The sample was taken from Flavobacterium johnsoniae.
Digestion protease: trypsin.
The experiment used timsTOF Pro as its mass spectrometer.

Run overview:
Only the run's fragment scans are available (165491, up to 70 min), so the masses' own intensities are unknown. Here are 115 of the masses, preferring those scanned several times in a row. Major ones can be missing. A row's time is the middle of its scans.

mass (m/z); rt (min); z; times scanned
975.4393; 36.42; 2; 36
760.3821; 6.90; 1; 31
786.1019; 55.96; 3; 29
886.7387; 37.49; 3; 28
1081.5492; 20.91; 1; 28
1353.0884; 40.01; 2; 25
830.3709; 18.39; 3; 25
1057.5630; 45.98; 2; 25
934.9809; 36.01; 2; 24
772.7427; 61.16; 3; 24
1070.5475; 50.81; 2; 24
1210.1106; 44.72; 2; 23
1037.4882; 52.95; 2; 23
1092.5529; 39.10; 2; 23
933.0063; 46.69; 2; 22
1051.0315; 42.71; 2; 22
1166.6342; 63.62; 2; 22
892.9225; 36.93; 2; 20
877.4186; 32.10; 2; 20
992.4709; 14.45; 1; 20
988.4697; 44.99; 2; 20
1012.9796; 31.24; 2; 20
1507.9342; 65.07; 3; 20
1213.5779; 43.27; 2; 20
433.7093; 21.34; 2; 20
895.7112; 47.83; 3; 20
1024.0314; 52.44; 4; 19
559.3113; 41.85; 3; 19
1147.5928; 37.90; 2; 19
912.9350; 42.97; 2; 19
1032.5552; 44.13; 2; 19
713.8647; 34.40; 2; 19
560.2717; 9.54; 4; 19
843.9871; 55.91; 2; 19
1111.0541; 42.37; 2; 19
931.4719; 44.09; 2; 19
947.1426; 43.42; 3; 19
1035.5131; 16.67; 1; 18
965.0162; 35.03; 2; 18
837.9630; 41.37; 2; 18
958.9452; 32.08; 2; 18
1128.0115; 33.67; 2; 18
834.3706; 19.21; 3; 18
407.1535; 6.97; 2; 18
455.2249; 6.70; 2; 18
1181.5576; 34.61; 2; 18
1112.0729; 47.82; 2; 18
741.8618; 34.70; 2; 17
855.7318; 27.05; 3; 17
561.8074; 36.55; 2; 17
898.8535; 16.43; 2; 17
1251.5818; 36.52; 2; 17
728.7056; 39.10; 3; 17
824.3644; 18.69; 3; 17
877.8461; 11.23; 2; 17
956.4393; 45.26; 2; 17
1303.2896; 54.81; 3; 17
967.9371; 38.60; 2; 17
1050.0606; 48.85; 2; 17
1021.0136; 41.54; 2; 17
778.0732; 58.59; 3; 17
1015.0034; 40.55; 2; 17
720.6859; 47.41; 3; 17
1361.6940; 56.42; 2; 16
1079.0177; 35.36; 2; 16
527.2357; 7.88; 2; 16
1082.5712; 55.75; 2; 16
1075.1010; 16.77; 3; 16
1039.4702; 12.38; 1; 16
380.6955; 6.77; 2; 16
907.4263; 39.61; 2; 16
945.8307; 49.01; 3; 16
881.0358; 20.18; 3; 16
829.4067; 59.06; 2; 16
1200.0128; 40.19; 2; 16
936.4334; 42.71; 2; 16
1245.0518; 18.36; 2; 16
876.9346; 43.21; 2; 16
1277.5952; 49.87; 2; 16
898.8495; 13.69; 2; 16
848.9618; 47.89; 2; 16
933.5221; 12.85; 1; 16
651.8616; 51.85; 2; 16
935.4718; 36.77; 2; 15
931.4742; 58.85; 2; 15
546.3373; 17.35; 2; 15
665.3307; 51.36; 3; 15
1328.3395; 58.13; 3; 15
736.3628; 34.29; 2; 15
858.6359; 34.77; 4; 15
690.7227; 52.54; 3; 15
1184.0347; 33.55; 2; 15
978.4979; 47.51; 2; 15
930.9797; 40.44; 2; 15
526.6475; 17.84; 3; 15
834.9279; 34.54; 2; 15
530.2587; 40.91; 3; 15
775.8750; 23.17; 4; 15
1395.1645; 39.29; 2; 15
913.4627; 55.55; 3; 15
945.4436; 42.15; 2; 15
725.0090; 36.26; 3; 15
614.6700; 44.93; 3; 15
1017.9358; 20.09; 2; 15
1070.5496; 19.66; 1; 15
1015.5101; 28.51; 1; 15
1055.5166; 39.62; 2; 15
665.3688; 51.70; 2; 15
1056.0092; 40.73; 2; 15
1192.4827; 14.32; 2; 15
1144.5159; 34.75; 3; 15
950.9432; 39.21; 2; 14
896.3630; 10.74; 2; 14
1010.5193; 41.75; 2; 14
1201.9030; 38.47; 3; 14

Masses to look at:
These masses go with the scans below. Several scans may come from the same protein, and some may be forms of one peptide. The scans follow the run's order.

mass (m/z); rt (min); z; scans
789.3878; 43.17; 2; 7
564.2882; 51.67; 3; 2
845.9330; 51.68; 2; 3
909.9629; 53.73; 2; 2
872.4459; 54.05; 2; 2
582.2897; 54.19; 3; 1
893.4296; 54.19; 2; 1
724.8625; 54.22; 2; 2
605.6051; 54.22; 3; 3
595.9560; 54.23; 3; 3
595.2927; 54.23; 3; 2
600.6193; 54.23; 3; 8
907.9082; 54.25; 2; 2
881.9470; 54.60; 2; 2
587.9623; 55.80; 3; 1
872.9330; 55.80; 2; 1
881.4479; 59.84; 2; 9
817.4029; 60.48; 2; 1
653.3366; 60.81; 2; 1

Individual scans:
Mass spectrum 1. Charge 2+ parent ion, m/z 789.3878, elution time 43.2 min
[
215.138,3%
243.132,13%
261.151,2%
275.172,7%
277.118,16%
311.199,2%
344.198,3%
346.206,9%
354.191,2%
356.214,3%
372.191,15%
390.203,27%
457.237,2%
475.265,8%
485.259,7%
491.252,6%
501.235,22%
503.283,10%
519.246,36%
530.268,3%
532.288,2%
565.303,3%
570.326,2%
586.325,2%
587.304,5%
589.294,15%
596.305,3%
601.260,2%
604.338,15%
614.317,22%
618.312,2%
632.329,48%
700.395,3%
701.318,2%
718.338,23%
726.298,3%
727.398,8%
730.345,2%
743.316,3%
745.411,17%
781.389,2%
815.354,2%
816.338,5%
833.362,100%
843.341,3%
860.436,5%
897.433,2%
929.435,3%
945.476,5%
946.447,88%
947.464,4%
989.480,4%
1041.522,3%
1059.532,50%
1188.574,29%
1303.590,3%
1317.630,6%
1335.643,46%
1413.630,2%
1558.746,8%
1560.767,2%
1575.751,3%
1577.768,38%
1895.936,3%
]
Suggested sequence: ELFELIDENEAAGK, almost certain
Fragment annotation: 833.362 y8+, 946.447 y9+, 1059.532 y10+, 632.329 b5+, 1335.643 y12+, 1577.768 parent+, 519.246 b4+, 1188.574 y11+, 390.203 b3+, 718.338 y7+, 501.235 b4-H2O+, 614.317 b5-H2O+, 745.411 b6+, 277.118 internal FE, 589.294 y6+, 372.191 b3-H2O+, 604.338 a5+, 243.132 b2+, 503.283 internal LFEL, 346.206 y4+, 727.398 b6-H2O+, 275.172 y3+, 1317.630 y12-H2O+, 491.252 a4+, 860.436 b7+, 816.338 y8-NH3+, 989.480 b8+, 215.138 a2+, 530.268 y10++, 1303.590 b11+, 1041.522 y10-H2O+, 457.237 y5-H2O+, 701.318 y7-NH3+, 815.354 y8-H2O+

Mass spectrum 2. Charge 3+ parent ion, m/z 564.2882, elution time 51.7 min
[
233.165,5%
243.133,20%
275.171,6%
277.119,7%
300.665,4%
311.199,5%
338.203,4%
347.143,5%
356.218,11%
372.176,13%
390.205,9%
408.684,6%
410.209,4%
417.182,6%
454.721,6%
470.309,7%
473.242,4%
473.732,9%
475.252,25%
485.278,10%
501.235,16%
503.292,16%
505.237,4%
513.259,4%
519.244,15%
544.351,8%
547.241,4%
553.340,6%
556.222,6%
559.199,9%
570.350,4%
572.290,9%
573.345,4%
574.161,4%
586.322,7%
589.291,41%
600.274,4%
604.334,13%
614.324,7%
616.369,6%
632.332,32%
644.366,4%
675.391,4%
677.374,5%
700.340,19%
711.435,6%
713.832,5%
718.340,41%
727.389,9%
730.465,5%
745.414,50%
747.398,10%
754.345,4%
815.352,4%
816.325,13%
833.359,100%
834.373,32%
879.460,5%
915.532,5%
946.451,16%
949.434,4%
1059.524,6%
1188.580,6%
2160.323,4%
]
Relative to scan 1, this peptide measures about 113.08 Da heavier. Recurring here: that scan's y3+, y6+, y7+, y8+, y9+, y10+ and y11+. Moved by the same mass: scan 1's b2+ to 356.218 (b3+ here), b3+ to 503.292 (b4+ here), b4+ to 632.332 (b5+ here), b5+ to 745.414 (b6+ here).
Suggested sequence: LELFELIDENEAAGK, almost certain
Fragment annotation: 833.359 y8+, 745.414 b6+, 589.291 y6+, 718.340 y7+, 632.332 b5+, 475.252 y5+, 243.133 b2+, 700.340 y7-H2O+, 946.451 y9+, 503.292 b4+, 519.244 internal ELFE, 604.334 a5+, 816.325 y8-NH3+, 356.218 b3+, 485.278 b4-H2O+, 727.389 b6-H2O+, 473.732 y9++, 390.205 internal ELF, 614.324 b5-H2O+, 277.119 internal FE, 1188.580 y11+, 275.171 y3+, 1059.524 y10+, 417.182 y8++, 338.203 b3-H2O+, 815.352 y8-H2O+

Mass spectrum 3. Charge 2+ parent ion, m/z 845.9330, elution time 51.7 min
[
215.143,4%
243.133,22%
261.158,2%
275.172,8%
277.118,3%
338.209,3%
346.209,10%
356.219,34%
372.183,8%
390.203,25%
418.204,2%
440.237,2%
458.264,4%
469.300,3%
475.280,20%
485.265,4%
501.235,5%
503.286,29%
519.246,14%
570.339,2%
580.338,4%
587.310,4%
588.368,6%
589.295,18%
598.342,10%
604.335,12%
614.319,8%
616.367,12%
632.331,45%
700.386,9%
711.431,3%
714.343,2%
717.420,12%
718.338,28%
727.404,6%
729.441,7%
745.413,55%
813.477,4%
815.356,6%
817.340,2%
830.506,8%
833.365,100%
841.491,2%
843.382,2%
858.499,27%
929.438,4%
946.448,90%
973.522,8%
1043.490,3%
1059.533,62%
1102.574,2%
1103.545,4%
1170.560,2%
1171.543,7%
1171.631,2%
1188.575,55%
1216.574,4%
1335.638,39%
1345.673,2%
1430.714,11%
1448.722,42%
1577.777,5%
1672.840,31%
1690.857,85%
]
The same neutral mass as scan 2, in a different charge state and at about the same time. Shared peaks include scan 2's b6+, y3+, y6+, y7+, y8+, y9+, y10+ and y11+.
Suggested sequence: LELFELIDENEAAGK, almost certain
Fragment annotation: 833.365 y8+, 946.448 y9+, 1690.857 parent+, 1059.533 y10+, 1188.575 y11+, 745.413 b6+, 632.331 b5+, 1448.722 y13+, 1335.638 y12+, 356.219 b3+, 503.286 b4+, 718.338 y7+, 858.499 b7+, 390.203 internal ELF, 243.133 b2+, 589.295 y6+, 519.246 internal ELFE, 604.335 a5+, 717.420 a6+, 1430.714 y13-H2O+, 346.209 y4+, 830.506 a7+, 614.319 b5-H2O+, 275.172 y3+, 973.522 b8+, 1171.543 y11-NH3+, 815.356 y8-H2O+, 727.404 b6-H2O+, 1577.777 y14+, 277.118 internal FE, 338.209 b3-H2O+, 1102.574 b9+, 261.158 internal LF, 1170.560 y11-H2O+

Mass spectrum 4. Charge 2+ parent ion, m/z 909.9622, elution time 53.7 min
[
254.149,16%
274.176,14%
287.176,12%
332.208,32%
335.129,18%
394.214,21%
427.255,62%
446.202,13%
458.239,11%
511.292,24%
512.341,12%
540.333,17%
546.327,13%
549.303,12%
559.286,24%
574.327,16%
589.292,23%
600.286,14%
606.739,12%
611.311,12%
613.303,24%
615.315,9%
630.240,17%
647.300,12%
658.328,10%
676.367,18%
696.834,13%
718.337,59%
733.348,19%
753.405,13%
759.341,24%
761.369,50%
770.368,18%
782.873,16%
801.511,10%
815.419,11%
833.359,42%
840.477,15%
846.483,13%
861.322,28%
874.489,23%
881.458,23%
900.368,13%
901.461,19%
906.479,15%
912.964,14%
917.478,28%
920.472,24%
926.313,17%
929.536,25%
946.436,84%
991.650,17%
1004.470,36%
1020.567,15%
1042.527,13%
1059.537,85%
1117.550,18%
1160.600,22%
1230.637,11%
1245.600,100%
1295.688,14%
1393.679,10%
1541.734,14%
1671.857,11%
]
Suggested sequence: ALELFE(+57.02)LIDENEAAGK, about even
Fragment annotation: 1245.600 y11+, 1059.537 y10+, 946.436 y9+, 427.255 b4+, 718.337 y7+, 833.359 y8+, 589.292 y6+, 901.461 parent-NH3++, 574.327 b5+, 696.834 y12++, 546.327 a5+, 1230.637 b10+

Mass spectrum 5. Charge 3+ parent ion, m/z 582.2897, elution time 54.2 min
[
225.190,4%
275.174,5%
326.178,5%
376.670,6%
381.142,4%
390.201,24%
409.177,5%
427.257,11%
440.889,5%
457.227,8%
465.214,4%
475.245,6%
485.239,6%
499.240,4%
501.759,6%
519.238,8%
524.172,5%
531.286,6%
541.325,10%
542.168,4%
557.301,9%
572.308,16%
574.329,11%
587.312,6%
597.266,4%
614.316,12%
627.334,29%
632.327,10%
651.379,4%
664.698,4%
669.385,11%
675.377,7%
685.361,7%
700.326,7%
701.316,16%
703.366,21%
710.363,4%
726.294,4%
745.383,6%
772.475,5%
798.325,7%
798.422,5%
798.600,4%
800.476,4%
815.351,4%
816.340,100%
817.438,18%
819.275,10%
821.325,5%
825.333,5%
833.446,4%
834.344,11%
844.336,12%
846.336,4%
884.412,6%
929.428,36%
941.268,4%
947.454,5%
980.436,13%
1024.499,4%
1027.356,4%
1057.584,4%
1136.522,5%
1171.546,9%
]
Suggested sequence: ALELFELIDEN(-17.03)EAAGK, more likely than not
Fragment annotation: 816.340 y8+, 929.428 y9+, 390.201 internal ELF, 703.366 b6+, 701.316 y7+, 427.257 b4+, 574.329 b5+, 1171.546 y11+, 675.377 a6+, 685.361 b6-H2O+, 798.325 y8-H2O+, 475.245 y5+, 275.174 y3+, 465.214 y9++, 1024.499 y10-H2O+

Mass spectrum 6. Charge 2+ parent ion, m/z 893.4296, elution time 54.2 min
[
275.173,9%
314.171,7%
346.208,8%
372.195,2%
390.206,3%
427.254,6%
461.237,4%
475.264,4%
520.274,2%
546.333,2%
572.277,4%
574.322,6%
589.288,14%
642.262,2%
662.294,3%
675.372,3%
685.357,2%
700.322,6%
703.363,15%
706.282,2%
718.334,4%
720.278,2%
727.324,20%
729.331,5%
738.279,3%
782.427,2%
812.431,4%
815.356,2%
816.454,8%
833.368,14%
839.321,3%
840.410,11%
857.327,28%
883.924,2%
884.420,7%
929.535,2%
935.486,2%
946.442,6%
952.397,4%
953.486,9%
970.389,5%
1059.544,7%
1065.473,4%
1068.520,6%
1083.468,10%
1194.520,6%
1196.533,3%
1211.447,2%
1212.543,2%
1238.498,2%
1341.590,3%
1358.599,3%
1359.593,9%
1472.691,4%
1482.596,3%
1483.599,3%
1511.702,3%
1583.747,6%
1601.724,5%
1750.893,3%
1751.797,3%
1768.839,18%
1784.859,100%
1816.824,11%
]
Against scan 3, this peptide measures about 94.99 Da heavier. Recurring here: that scan's y3+, y4+, y6+, y7+, y8+, y9+ and y10+. Shifted by that mass: scan 3's b5+ to 727.324 (b6+ here), b6+ to 840.410 (b7+ here), b7+ to 953.486 (b8+ here), b8+ to 1068.520 (b9+ here).
Suggested sequence: ALELFELIDENEAAGK + an aluminium ion in place of three protons (+23.958 Da) (site open), highly likely
Fragment annotation: 727.324 b6+, 589.288 y6+, 833.368 y8+, 840.410 b7+, 275.173 y3+, 953.486 b8+, 1359.593 y12+, 346.208 y4+, 884.420 parent-H2O++, 1059.544 y10+, 314.171 b3+, 1194.520 y11-H2O+, 946.442 y9+, 1583.747 y14-H2O+, 427.254 b4+, 700.322 y7-H2O+, 574.322 b5+, 1068.520 b9+, 1601.724 y14+, 572.277 y6-NH3+, 1472.691 y13+, 718.334 y7+, 1341.590 y12-H2O+, 1511.702 b13+, 935.486 b8-H2O+, 1212.543 y11+, 815.356 y8-H2O+

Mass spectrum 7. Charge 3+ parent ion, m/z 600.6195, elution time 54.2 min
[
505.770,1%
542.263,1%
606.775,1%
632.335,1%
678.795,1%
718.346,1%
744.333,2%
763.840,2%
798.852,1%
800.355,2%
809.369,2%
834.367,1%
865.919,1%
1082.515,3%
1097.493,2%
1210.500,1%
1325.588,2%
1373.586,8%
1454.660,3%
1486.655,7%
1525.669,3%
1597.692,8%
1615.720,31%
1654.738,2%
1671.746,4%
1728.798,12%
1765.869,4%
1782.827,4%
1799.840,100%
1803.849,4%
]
Against scan 6, this peptide measures about 13.99 Da heavier. The peaks in common include scan 6's y7+. Moved by the same mass: that scan's b9+ to 1082.515, b13+ to 1525.669, y12+ to 1373.586, y13+ to 1486.655, y14+ to 1615.720.
Suggested sequence: ALELFELIDENEAAGK, carrying a potassium ion in place of a proton (+37.956 Da) at an undetermined site, highly likely
Fragment annotation: 1799.840 parent+, 1615.720 y14+, 1728.798 y15+, 1597.692 y14-H2O+, 1373.586 y12+, 1486.655 y13+, 1525.669 b13+, 1082.515 b9+, 1454.660 b12+, 1325.588 b11+, 1097.493 y10+, 718.346 y7+, 678.795 y12-NH3++

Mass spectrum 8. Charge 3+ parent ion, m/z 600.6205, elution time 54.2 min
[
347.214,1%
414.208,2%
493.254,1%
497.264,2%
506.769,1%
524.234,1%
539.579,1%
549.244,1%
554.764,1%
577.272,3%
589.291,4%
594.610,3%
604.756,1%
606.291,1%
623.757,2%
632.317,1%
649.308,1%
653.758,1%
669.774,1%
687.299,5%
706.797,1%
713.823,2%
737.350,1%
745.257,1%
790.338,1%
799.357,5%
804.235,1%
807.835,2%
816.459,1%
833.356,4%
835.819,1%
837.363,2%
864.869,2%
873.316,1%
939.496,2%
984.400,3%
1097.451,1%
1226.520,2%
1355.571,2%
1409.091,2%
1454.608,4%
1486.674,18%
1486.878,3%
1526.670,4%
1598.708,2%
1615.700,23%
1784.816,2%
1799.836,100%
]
Against scan 6, the neutral mass is about 14.00 Da heavier. Recurring here: that scan's y6+. Shifted by that mass: that scan's y11+ to 1226.520, y13+ to 1486.674, y14+ to 1615.700.
Suggested sequence: ALELFELIDENEAAGK and a calcium ion in place of two protons (+37.947 Da), position not fixed by the fragments, highly likely
Fragment annotation: 1799.836 parent+, 1615.700 y14+, 1486.674 y13+, 799.357 y14-H2O++, 687.299 y12++, 589.291 y6+, 1454.608 b12+, 594.610 parent-H2O+++, 984.400 y9+, 1355.571 y12-H2O+, 1598.708 y14-NH3+, 1226.520 y11+, 816.459 b7+, 549.244 y10++, 604.756 y11-H2O++

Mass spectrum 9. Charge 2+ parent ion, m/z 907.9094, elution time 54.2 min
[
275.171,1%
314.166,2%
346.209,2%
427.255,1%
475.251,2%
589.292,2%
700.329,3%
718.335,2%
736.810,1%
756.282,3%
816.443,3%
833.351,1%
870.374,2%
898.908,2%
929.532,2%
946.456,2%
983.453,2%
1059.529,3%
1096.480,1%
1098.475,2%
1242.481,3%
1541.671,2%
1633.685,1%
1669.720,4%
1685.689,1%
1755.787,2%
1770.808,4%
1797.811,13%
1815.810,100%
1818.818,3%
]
Suggested sequence: ALELFELIDENEAAGK with an iron(III) ion in place of three protons (+52.911 Da); the site is not settled, about even
Fragment annotation: 700.329 y7-H2O+, 1059.529 y10+, 756.282 b6+, 946.456 y9+, 898.908 parent-H2O++, 346.209 y4+, 475.251 y5+, 589.292 y6+, 718.335 y7+, 314.166 b3+, 275.171 y3+, 427.255 b4+, 833.351 y8+

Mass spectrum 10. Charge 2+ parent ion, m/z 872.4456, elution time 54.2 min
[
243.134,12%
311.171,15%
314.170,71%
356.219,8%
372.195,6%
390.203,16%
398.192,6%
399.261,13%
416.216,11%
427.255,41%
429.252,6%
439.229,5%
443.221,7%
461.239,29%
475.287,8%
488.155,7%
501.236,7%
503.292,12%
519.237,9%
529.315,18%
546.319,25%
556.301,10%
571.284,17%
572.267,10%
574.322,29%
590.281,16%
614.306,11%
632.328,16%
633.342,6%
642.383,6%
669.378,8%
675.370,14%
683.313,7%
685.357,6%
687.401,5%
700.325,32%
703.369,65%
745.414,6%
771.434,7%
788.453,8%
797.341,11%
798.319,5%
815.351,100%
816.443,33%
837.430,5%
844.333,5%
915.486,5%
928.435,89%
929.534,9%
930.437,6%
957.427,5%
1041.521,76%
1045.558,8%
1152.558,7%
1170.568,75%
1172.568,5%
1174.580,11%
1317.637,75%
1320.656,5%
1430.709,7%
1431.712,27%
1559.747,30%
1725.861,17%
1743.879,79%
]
Against scan 6, the neutral mass is about 41.97 Da lighter. Recurring here: scan 6's b3+, b4+ and b5+. Shifted by that mass: that scan's y11+ to 1170.568, y12+ to 1317.637, y13+ to 1430.709, y14+ to 1559.747.
Suggested sequence: ALELFELIDENE(-18.01)AAGK, more likely than not
Fragment annotation: 815.351 y8+, 928.435 y9+, 1743.879 parent+, 1041.521 y10+, 1317.637 y12+, 1170.568 y11+, 314.170 b3+, 703.369 b6+, 427.255 b4+, 816.443 b7+, 700.325 y7+, 1559.747 y14+, 574.322 b5+, 571.284 y6+, 390.203 internal ELF, 675.370 a6+, 399.261 a4+, 243.134 internal LE, 797.341 y8-H2O+, 929.534 b8+, 788.453 a7+, 356.219 internal LEL, 1430.709 y13+, 1152.558 y11-H2O+, 685.357 b6-H2O+, 439.229 y5-H2O+, 798.319 y8-NH3+

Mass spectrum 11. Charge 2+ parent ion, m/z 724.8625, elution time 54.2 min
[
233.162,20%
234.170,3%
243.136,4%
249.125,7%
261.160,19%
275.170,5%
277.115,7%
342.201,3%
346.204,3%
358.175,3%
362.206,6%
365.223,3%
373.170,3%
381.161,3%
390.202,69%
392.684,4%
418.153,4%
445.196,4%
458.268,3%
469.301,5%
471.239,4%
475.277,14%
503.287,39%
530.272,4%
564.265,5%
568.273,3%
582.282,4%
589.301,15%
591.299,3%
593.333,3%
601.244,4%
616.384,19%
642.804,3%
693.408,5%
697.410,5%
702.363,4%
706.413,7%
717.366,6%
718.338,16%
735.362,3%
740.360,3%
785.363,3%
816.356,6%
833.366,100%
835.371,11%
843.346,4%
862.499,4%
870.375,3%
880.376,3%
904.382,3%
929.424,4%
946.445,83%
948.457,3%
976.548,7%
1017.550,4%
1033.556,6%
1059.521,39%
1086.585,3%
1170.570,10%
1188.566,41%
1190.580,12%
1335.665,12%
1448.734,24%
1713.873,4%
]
Against scan 1, the neutral mass is about 129.05 Da lighter. Shared peaks include that scan's y6+, y7+, y8+, y9+, y10+, y10++, y11+ and y12+. Moved by the same mass: scan 1's b3+ to 261.160 (b2+ here), b4+ to 390.202 (b3+ here), b5+ to 503.287 (b4+ here).
Suggested sequence: LFELIDENEAAGK, almost certain
Fragment annotation: 833.366 y8+, 946.445 y9+, 390.202 b3+, 1188.566 y11+, 503.287 b4+, 1059.521 y10+, 1448.734 parent+, 233.162 a2+, 261.160 b2+, 718.338 y7+, 589.301 y6+, 1335.665 y12+, 1170.570 y11-H2O+, 362.206 a3+, 275.170 y3+, 243.136 internal EL, 929.424 y9-NH3+, 530.272 y10++, 346.204 y4+, 342.201 internal LID

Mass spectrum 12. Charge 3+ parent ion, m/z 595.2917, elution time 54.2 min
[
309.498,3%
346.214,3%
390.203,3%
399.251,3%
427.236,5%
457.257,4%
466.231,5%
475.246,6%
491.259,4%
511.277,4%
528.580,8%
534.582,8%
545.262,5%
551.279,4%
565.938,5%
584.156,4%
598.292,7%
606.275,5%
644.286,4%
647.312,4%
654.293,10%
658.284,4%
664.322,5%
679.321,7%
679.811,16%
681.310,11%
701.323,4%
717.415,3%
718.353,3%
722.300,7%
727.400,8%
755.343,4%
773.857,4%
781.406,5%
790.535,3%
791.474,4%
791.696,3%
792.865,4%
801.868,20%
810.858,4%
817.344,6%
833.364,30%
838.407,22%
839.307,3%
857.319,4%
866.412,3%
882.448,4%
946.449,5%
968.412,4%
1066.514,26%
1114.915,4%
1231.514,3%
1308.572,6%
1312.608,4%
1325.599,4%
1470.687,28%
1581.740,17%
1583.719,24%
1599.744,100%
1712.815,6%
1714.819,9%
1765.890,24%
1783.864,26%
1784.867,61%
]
Compared with scan 6, the neutral mass is about 1.99 Da lighter. Recurring here: scan 6's y4+, y8+ and y9+. Moved by the same mass: that scan's y13+ to 1470.687, y14+ to 1599.744.
Suggested sequence: ALELFELIDENEAAGK with a sodium ion in place of a proton (+21.982 Da); the site is not settled, highly likely
Fragment annotation: 1599.744 y14+, 833.364 y8+, 1470.687 y13+, 1783.864 parent+, 1581.740 y14-H2O+, 679.321 y12++, 475.246 y5+, 1712.815 y15+, 946.449 y9+, 701.323 y7-NH3+, 346.214 y4+, 390.203 internal ELF

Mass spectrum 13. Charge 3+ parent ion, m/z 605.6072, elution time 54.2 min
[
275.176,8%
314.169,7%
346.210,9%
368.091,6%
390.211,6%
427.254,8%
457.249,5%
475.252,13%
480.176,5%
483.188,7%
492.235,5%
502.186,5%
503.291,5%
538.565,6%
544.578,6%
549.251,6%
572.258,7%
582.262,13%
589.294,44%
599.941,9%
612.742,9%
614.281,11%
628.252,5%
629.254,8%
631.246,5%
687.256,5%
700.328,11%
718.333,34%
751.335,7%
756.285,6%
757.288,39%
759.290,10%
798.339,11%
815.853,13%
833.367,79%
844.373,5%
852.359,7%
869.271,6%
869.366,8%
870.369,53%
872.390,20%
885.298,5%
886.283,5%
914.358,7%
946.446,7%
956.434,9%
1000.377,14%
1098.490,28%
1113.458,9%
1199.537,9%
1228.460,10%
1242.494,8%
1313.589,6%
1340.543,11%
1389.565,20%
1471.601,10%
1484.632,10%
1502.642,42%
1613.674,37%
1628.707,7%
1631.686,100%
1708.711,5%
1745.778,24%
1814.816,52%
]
Relative to scan 6, the neutral mass is about 28.96 Da heavier. The peaks in common include that scan's b3+, b4+, y3+, y4+, y6+, y7+, y8+ and y9+. Moved by the same mass: that scan's b6+ to 756.285, b7+ to 869.366.
Suggested sequence: ALELFELIDENEAAGK + an iron(III) ion in place of three protons (+52.911 Da) (site open), highly likely
Fragment annotation: 833.367 y8+, 1814.816 parent+, 589.294 y6+, 1613.674 y14-NH3+, 718.333 y7+, 872.390 y15++, 815.853 y14++, 475.252 y5+, 700.328 y7-H2O+, 1340.543 b11+, 1484.632 y13-NH3+, 612.742 y11-NH3++, 599.941 parent-NH3+++, 346.210 y4+, 427.254 b4+, 869.366 b7+, 275.176 y3+, 572.258 y6-NH3+, 946.446 y9+, 314.169 b3+, 751.335 y13++, 756.285 b6+, 457.249 y5-H2O+, 503.291 internal LELF

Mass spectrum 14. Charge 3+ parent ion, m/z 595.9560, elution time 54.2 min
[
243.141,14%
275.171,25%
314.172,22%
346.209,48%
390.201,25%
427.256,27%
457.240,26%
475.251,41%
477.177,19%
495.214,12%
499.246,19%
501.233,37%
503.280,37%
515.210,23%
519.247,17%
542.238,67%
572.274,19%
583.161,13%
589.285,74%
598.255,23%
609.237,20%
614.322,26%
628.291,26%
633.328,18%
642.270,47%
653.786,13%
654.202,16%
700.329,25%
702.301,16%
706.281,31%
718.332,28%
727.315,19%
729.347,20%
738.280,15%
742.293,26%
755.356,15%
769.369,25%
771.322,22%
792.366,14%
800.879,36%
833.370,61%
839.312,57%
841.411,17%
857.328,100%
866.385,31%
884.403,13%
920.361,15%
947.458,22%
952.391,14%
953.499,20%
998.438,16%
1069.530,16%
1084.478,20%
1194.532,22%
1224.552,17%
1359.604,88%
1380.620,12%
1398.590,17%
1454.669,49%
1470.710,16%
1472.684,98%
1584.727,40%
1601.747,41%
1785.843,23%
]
Suggested sequence: unknown

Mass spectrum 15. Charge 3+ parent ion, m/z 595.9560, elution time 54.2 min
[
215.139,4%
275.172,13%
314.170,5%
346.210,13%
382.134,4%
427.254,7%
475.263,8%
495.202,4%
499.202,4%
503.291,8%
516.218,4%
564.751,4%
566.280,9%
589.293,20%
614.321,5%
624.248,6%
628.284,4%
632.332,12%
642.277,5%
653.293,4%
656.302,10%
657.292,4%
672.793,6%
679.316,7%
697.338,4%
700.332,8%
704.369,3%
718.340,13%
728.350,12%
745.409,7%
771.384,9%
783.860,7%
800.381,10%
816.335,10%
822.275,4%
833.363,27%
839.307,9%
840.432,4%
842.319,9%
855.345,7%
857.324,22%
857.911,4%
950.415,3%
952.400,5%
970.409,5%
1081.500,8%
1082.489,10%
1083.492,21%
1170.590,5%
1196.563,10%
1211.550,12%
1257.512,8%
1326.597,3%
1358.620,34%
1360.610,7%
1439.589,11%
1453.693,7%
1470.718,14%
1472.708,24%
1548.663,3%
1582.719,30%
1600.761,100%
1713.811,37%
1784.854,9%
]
The same neutral mass as scan 6, in a different charge state and at about the same time. A modification may sit on another residue here, which would move the fragments between the two sites. The peaks in common include scan 6's b3+, b4+, y3+, y4+, y6+, y7+ and y13+.
Suggested sequence: ALELFELIDENEAAGK plus an aluminium ion in place of three protons (+23.958 Da), site not determined, highly likely
Fragment annotation: 1582.719 b14+, 1472.708 y13+, 857.324 y8+, 1083.492 y10+, 589.293 y6+, 346.210 y4+, 275.172 y3+, 718.340 y7+, 839.307 y8-H2O+, 503.291 internal LELF, 700.332 y7-H2O+, 427.254 b4+, 970.409 y9+, 952.400 y9-H2O+, 314.170 b3+, 857.911 y15++, 495.202 internal ELID(+23.96)

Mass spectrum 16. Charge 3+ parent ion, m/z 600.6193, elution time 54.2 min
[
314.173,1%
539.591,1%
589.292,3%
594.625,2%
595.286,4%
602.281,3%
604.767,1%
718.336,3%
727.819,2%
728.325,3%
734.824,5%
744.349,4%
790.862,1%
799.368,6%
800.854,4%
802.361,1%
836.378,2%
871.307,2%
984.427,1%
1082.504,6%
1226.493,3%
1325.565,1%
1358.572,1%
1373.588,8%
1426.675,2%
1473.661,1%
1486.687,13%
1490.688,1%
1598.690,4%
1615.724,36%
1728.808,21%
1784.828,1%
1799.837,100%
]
Suggested sequence: ALELFELIDENEAAGK with a calcium ion in place of two protons (+37.947 Da) (unlocalised), about even
Fragment annotation: 1799.837 parent+, 1615.724 y14+, 1728.808 y15+, 1486.687 y13+, 1373.588 y12+, 1082.504 b9+, 799.368 y14-H2O++, 734.824 y13-H2O++, 1598.690 y14-NH3+, 718.336 y7+, 589.292 y6+, 871.307 y8+, 594.625 parent-H2O+++, 314.173 b3+, 604.767 y11-H2O++

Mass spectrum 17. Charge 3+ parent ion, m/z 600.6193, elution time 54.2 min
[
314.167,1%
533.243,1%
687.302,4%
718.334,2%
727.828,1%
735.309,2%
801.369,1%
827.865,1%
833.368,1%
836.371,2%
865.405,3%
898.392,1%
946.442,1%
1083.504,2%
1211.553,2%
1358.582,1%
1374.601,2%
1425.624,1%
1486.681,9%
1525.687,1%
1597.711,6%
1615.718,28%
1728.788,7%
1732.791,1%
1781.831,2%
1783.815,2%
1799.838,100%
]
The same precursor as scan 8 and at about the same time. A modification may sit on another residue here, which would move the fragments between the two sites. Shared peaks include scan 8's y12++, y13+ and y14+.
Suggested sequence: ALELFELIDENEAAGK with a calcium ion in place of two protons (+37.947 Da); the site is not settled, highly likely
Fragment annotation: 1799.838 parent+, 1615.718 y14+, 1486.681 y13+, 1728.788 y15+, 1597.711 y14-H2O+, 687.302 y12++, 718.334 y7+, 836.371 b7-H2O+, 1211.553 b10+, 833.368 y8+, 314.167 b3+, 1525.687 b13+, 946.442 y9+

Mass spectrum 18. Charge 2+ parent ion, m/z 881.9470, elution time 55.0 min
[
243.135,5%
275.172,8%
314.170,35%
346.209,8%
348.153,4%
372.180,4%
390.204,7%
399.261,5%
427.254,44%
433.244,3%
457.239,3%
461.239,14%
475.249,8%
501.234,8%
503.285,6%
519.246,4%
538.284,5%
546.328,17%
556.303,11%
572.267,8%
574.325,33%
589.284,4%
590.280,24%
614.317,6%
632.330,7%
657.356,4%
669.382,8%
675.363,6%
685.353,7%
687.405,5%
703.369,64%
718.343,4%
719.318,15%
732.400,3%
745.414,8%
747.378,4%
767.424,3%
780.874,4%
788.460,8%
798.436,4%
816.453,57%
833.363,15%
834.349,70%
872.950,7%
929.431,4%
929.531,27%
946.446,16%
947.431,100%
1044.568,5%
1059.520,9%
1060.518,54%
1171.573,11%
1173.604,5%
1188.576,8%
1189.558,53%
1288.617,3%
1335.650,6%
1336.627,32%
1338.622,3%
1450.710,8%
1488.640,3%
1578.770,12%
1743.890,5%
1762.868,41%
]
Compared with scan 12, the neutral mass is about 20.97 Da lighter. Shared peaks include scan 12's y4+ and y5+. Shifted by that mass: that scan's y14+ to 1578.770.
Suggested sequence: ALELFELIDEN(+0.98)EAAGK, almost certain
Fragment annotation: 947.431 y9+, 834.349 y8+, 703.369 b6+, 816.453 b7+, 1060.518 y10+, 1189.558 y11+, 427.254 b4+, 1762.868 parent+, 314.170 b3+, 574.325 b5+, 1336.627 y12+, 929.531 b8+, 590.280 y6+, 546.328 a5+, 719.318 y7+, 1578.770 y14+, 346.209 y4+, 475.249 y5+, 275.172 y3+, 788.460 a7+, 572.267 y6-H2O+, 685.353 b6-H2O+, 390.204 internal ELF, 872.950 parent-H2O++, 503.285 internal LELF, 399.261 a4+, 1173.604 b10+, 243.135 internal LE, 1044.568 b9+, 780.874 y14-H2O++, 798.436 b7-H2O+, 519.246 internal ELFE, 929.431 y9-H2O+, 1288.617 b11+, 457.239 y5-H2O+

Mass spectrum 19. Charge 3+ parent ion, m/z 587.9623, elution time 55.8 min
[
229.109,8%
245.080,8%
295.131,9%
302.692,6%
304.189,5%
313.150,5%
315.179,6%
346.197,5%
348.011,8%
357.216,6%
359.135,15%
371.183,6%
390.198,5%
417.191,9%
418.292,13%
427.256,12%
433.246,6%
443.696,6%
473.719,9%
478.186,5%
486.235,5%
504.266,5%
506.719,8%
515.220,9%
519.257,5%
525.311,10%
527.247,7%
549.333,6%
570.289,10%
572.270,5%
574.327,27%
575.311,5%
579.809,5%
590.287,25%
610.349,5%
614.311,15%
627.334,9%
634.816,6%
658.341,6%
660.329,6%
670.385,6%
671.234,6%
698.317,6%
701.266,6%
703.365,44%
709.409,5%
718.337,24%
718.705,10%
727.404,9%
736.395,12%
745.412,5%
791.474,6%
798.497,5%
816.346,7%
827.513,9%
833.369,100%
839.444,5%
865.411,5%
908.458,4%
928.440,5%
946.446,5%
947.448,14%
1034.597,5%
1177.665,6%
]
Compared with scan 18, the neutral mass is about 1.01 Da lighter. Recurring here: that scan's b4+, b5+ and b6+.
Suggested sequence: ALELFELIDENEAAGK, highly likely
Fragment annotation: 833.369 y8+, 703.365 b6+, 574.327 b5+, 718.337 y7+, 427.256 b4+, 417.191 y8++, 473.719 y9++, 816.346 y8-NH3+, 946.446 y9+, 928.440 y9-H2O+, 572.270 y6-NH3+

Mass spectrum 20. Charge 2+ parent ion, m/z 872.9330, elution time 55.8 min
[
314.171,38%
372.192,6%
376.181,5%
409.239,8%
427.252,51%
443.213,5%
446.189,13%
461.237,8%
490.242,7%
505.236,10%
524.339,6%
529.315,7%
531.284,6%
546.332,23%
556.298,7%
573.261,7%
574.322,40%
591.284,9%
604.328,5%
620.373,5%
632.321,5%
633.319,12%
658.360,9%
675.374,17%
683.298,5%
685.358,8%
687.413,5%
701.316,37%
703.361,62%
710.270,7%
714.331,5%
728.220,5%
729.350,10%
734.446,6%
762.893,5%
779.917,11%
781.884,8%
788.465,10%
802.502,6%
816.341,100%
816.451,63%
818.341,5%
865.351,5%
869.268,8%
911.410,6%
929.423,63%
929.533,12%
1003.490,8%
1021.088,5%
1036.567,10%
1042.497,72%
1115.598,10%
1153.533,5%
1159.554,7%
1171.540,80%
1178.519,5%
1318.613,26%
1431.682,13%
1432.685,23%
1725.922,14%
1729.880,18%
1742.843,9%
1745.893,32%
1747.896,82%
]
Suggested sequence: ALELFELIDEN(-17.03)EAAGK, less likely
Fragment annotation: 816.341 y8+, 1171.540 y11+, 1042.497 y10+, 929.423 y9+, 816.451 b7+, 703.361 b6+, 427.252 b4+, 574.322 b5+, 314.171 b3+, 701.316 y7+, 1318.613 y12+, 675.374 a6+, 1431.682 y13+, 929.533 b8+, 685.358 b6-H2O+, 409.239 b4-H2O+, 911.410 y9-H2O+, 1153.533 y11-H2O+, 683.298 y7-H2O+

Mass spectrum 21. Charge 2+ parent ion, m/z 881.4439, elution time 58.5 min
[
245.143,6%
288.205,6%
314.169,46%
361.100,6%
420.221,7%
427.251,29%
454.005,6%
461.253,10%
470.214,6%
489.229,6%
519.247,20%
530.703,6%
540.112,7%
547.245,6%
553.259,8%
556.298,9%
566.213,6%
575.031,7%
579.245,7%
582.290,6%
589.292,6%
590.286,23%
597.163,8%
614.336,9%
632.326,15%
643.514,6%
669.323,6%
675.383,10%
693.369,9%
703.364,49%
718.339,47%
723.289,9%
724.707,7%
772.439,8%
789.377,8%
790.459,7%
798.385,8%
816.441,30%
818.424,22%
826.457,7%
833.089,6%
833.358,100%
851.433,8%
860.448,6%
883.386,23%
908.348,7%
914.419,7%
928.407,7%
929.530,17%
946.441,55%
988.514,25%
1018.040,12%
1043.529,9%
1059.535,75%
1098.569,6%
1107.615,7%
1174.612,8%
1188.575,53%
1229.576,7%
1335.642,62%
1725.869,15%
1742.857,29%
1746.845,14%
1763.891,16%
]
The same neutral mass as scan 19, in a different charge state, but 3 min later. Shared peaks include scan 19's b4+, b6+, y7+, y8+ and y9+.
Suggested sequence: ALELFELIDENEAAGK, almost certain
Fragment annotation: 833.358 y8+, 1059.535 y10+, 1335.642 y12+, 946.441 y9+, 1188.575 y11+, 703.364 b6+, 718.339 y7+, 314.169 b3+, 816.441 b7+, 427.251 b4+, 929.530 b8+, 789.377 y14++, 589.292 y6+

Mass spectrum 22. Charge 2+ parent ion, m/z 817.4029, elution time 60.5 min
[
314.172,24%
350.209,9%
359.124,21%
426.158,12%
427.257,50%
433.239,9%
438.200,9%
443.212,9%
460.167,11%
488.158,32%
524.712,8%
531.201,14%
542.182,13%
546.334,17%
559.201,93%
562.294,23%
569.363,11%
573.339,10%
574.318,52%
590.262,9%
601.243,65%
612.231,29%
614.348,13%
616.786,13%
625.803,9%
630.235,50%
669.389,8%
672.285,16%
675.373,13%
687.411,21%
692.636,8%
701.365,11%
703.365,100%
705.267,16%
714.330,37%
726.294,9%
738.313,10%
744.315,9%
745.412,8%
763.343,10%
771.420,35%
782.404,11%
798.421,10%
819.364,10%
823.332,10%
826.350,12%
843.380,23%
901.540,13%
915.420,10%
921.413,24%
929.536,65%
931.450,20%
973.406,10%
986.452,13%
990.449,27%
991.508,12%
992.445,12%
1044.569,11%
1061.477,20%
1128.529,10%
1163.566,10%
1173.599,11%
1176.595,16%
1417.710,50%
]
Relative to scan 19, this peptide measures about 128.07 Da lighter. Recurring here: that scan's b4+, b5+ and b6+.
Suggested sequence: ALELFELIDENEAAG, almost certain
Fragment annotation: 703.365 b6+, 929.536 b8+, 574.318 b5+, 427.257 b4+, 314.172 b3+, 931.450 y9+, 705.267 y7+, 675.373 a6+, 901.540 a8+, 1173.599 b10+, 1044.569 b9+

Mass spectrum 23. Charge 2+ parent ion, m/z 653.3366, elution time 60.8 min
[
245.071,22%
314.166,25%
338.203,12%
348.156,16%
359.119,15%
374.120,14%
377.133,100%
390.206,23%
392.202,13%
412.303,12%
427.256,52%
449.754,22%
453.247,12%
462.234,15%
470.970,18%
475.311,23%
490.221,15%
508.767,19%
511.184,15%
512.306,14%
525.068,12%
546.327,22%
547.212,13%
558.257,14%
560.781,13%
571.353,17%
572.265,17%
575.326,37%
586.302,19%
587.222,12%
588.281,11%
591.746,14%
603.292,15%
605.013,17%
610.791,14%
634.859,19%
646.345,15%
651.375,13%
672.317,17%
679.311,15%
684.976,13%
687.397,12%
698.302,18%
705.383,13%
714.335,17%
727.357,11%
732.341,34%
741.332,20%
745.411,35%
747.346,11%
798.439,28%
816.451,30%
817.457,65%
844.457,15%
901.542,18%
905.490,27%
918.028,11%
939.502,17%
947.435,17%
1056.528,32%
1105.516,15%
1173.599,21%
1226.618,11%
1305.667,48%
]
Relative to scan 22, this peptide measures about 328.13 Da lighter. Recurring here: that scan's b3+, b4+ and b10+. Moved by the same mass: that scan's y7+ to 377.133 (y3+ here).
Suggested sequence: ALELFELIDEN, almost certain
Fragment annotation: 377.133 y3+, 427.256 b4+, 732.341 y6+, 816.451 b7+, 798.439 b7-H2O+, 314.166 b3+, 1173.599 b10+, 714.335 y6-H2O+, 603.292 y5+, 490.221 y4+, 359.119 y3-H2O+

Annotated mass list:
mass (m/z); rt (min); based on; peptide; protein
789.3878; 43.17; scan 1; ELFELIDENEAAGK; Ferritin (A5FM49)
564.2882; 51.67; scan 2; LELFELIDENEAAGK; Ferritin (A5FM49)
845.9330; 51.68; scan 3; LELFELIDENEAAGK; Ferritin (A5FM49)
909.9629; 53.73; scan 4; ALELFE(+57.02)LIDENEAAGK (only a guess); Ferritin (A5FM49), if the peptide is right
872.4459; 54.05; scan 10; ALELFELIDENE(-18.01)AAGK (uncertain); Ferritin (A5FM49), if the peptide is right
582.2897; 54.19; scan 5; ALELFELIDEN(-17.03)EAAGK (uncertain); Ferritin (A5FM49), if the peptide is right
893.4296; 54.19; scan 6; ALELFELIDENEAAGK plus an aluminium ion in place of three protons (+23.958 Da), site not determined; Ferritin (A5FM49)
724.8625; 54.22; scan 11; LFELIDENEAAGK; Ferritin (A5FM49)
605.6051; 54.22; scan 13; ALELFELIDENEAAGK with an iron(III) ion in place of three protons (+52.911 Da) (unlocalised); Ferritin (A5FM49)
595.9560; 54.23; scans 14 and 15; ALELFELIDENEAAGK, carrying an aluminium ion in place of three protons (+23.958 Da) at an undetermined site; Ferritin (A5FM49)
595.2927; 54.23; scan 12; ALELFELIDENEAAGK and a sodium ion in place of a proton (+21.982 Da), position not fixed by the fragments; Ferritin (A5FM49)
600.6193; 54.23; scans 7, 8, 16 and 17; ALELFELIDENEAAGK with a calcium ion in place of two protons (+37.947 Da) (unlocalised); Ferritin (A5FM49)
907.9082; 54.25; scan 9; ALELFELIDENEAAGK, carrying an iron(III) ion in place of three protons (+52.911 Da) at an undetermined site (only a guess); Ferritin (A5FM49), if the peptide is right
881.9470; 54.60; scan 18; ALELFELIDEN(+0.98)EAAGK; Ferritin (A5FM49)
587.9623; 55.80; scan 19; ALELFELIDENEAAGK; Ferritin (A5FM49)
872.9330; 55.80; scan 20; ALELFELIDEN(-17.03)EAAGK (only a guess); Ferritin (A5FM49), if the peptide is right
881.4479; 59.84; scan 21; ALELFELIDENEAAGK; Ferritin (A5FM49)
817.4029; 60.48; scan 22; ALELFELIDENEAAG; Ferritin (A5FM49)
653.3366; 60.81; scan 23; ALELFELIDEN; Ferritin (A5FM49)

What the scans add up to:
- Scans 1, 2, 3, 6, 7, 8, 11, 12, 13, 15, 17, 18, 19, 21, 22 and 23: 6 peptides of Ferritin (Fjoh_0690, A5FM49). These scans cover residues 146-161 of its 172 residues. Scans 4, 5, 9, 10, 16 and 20 may belong here too.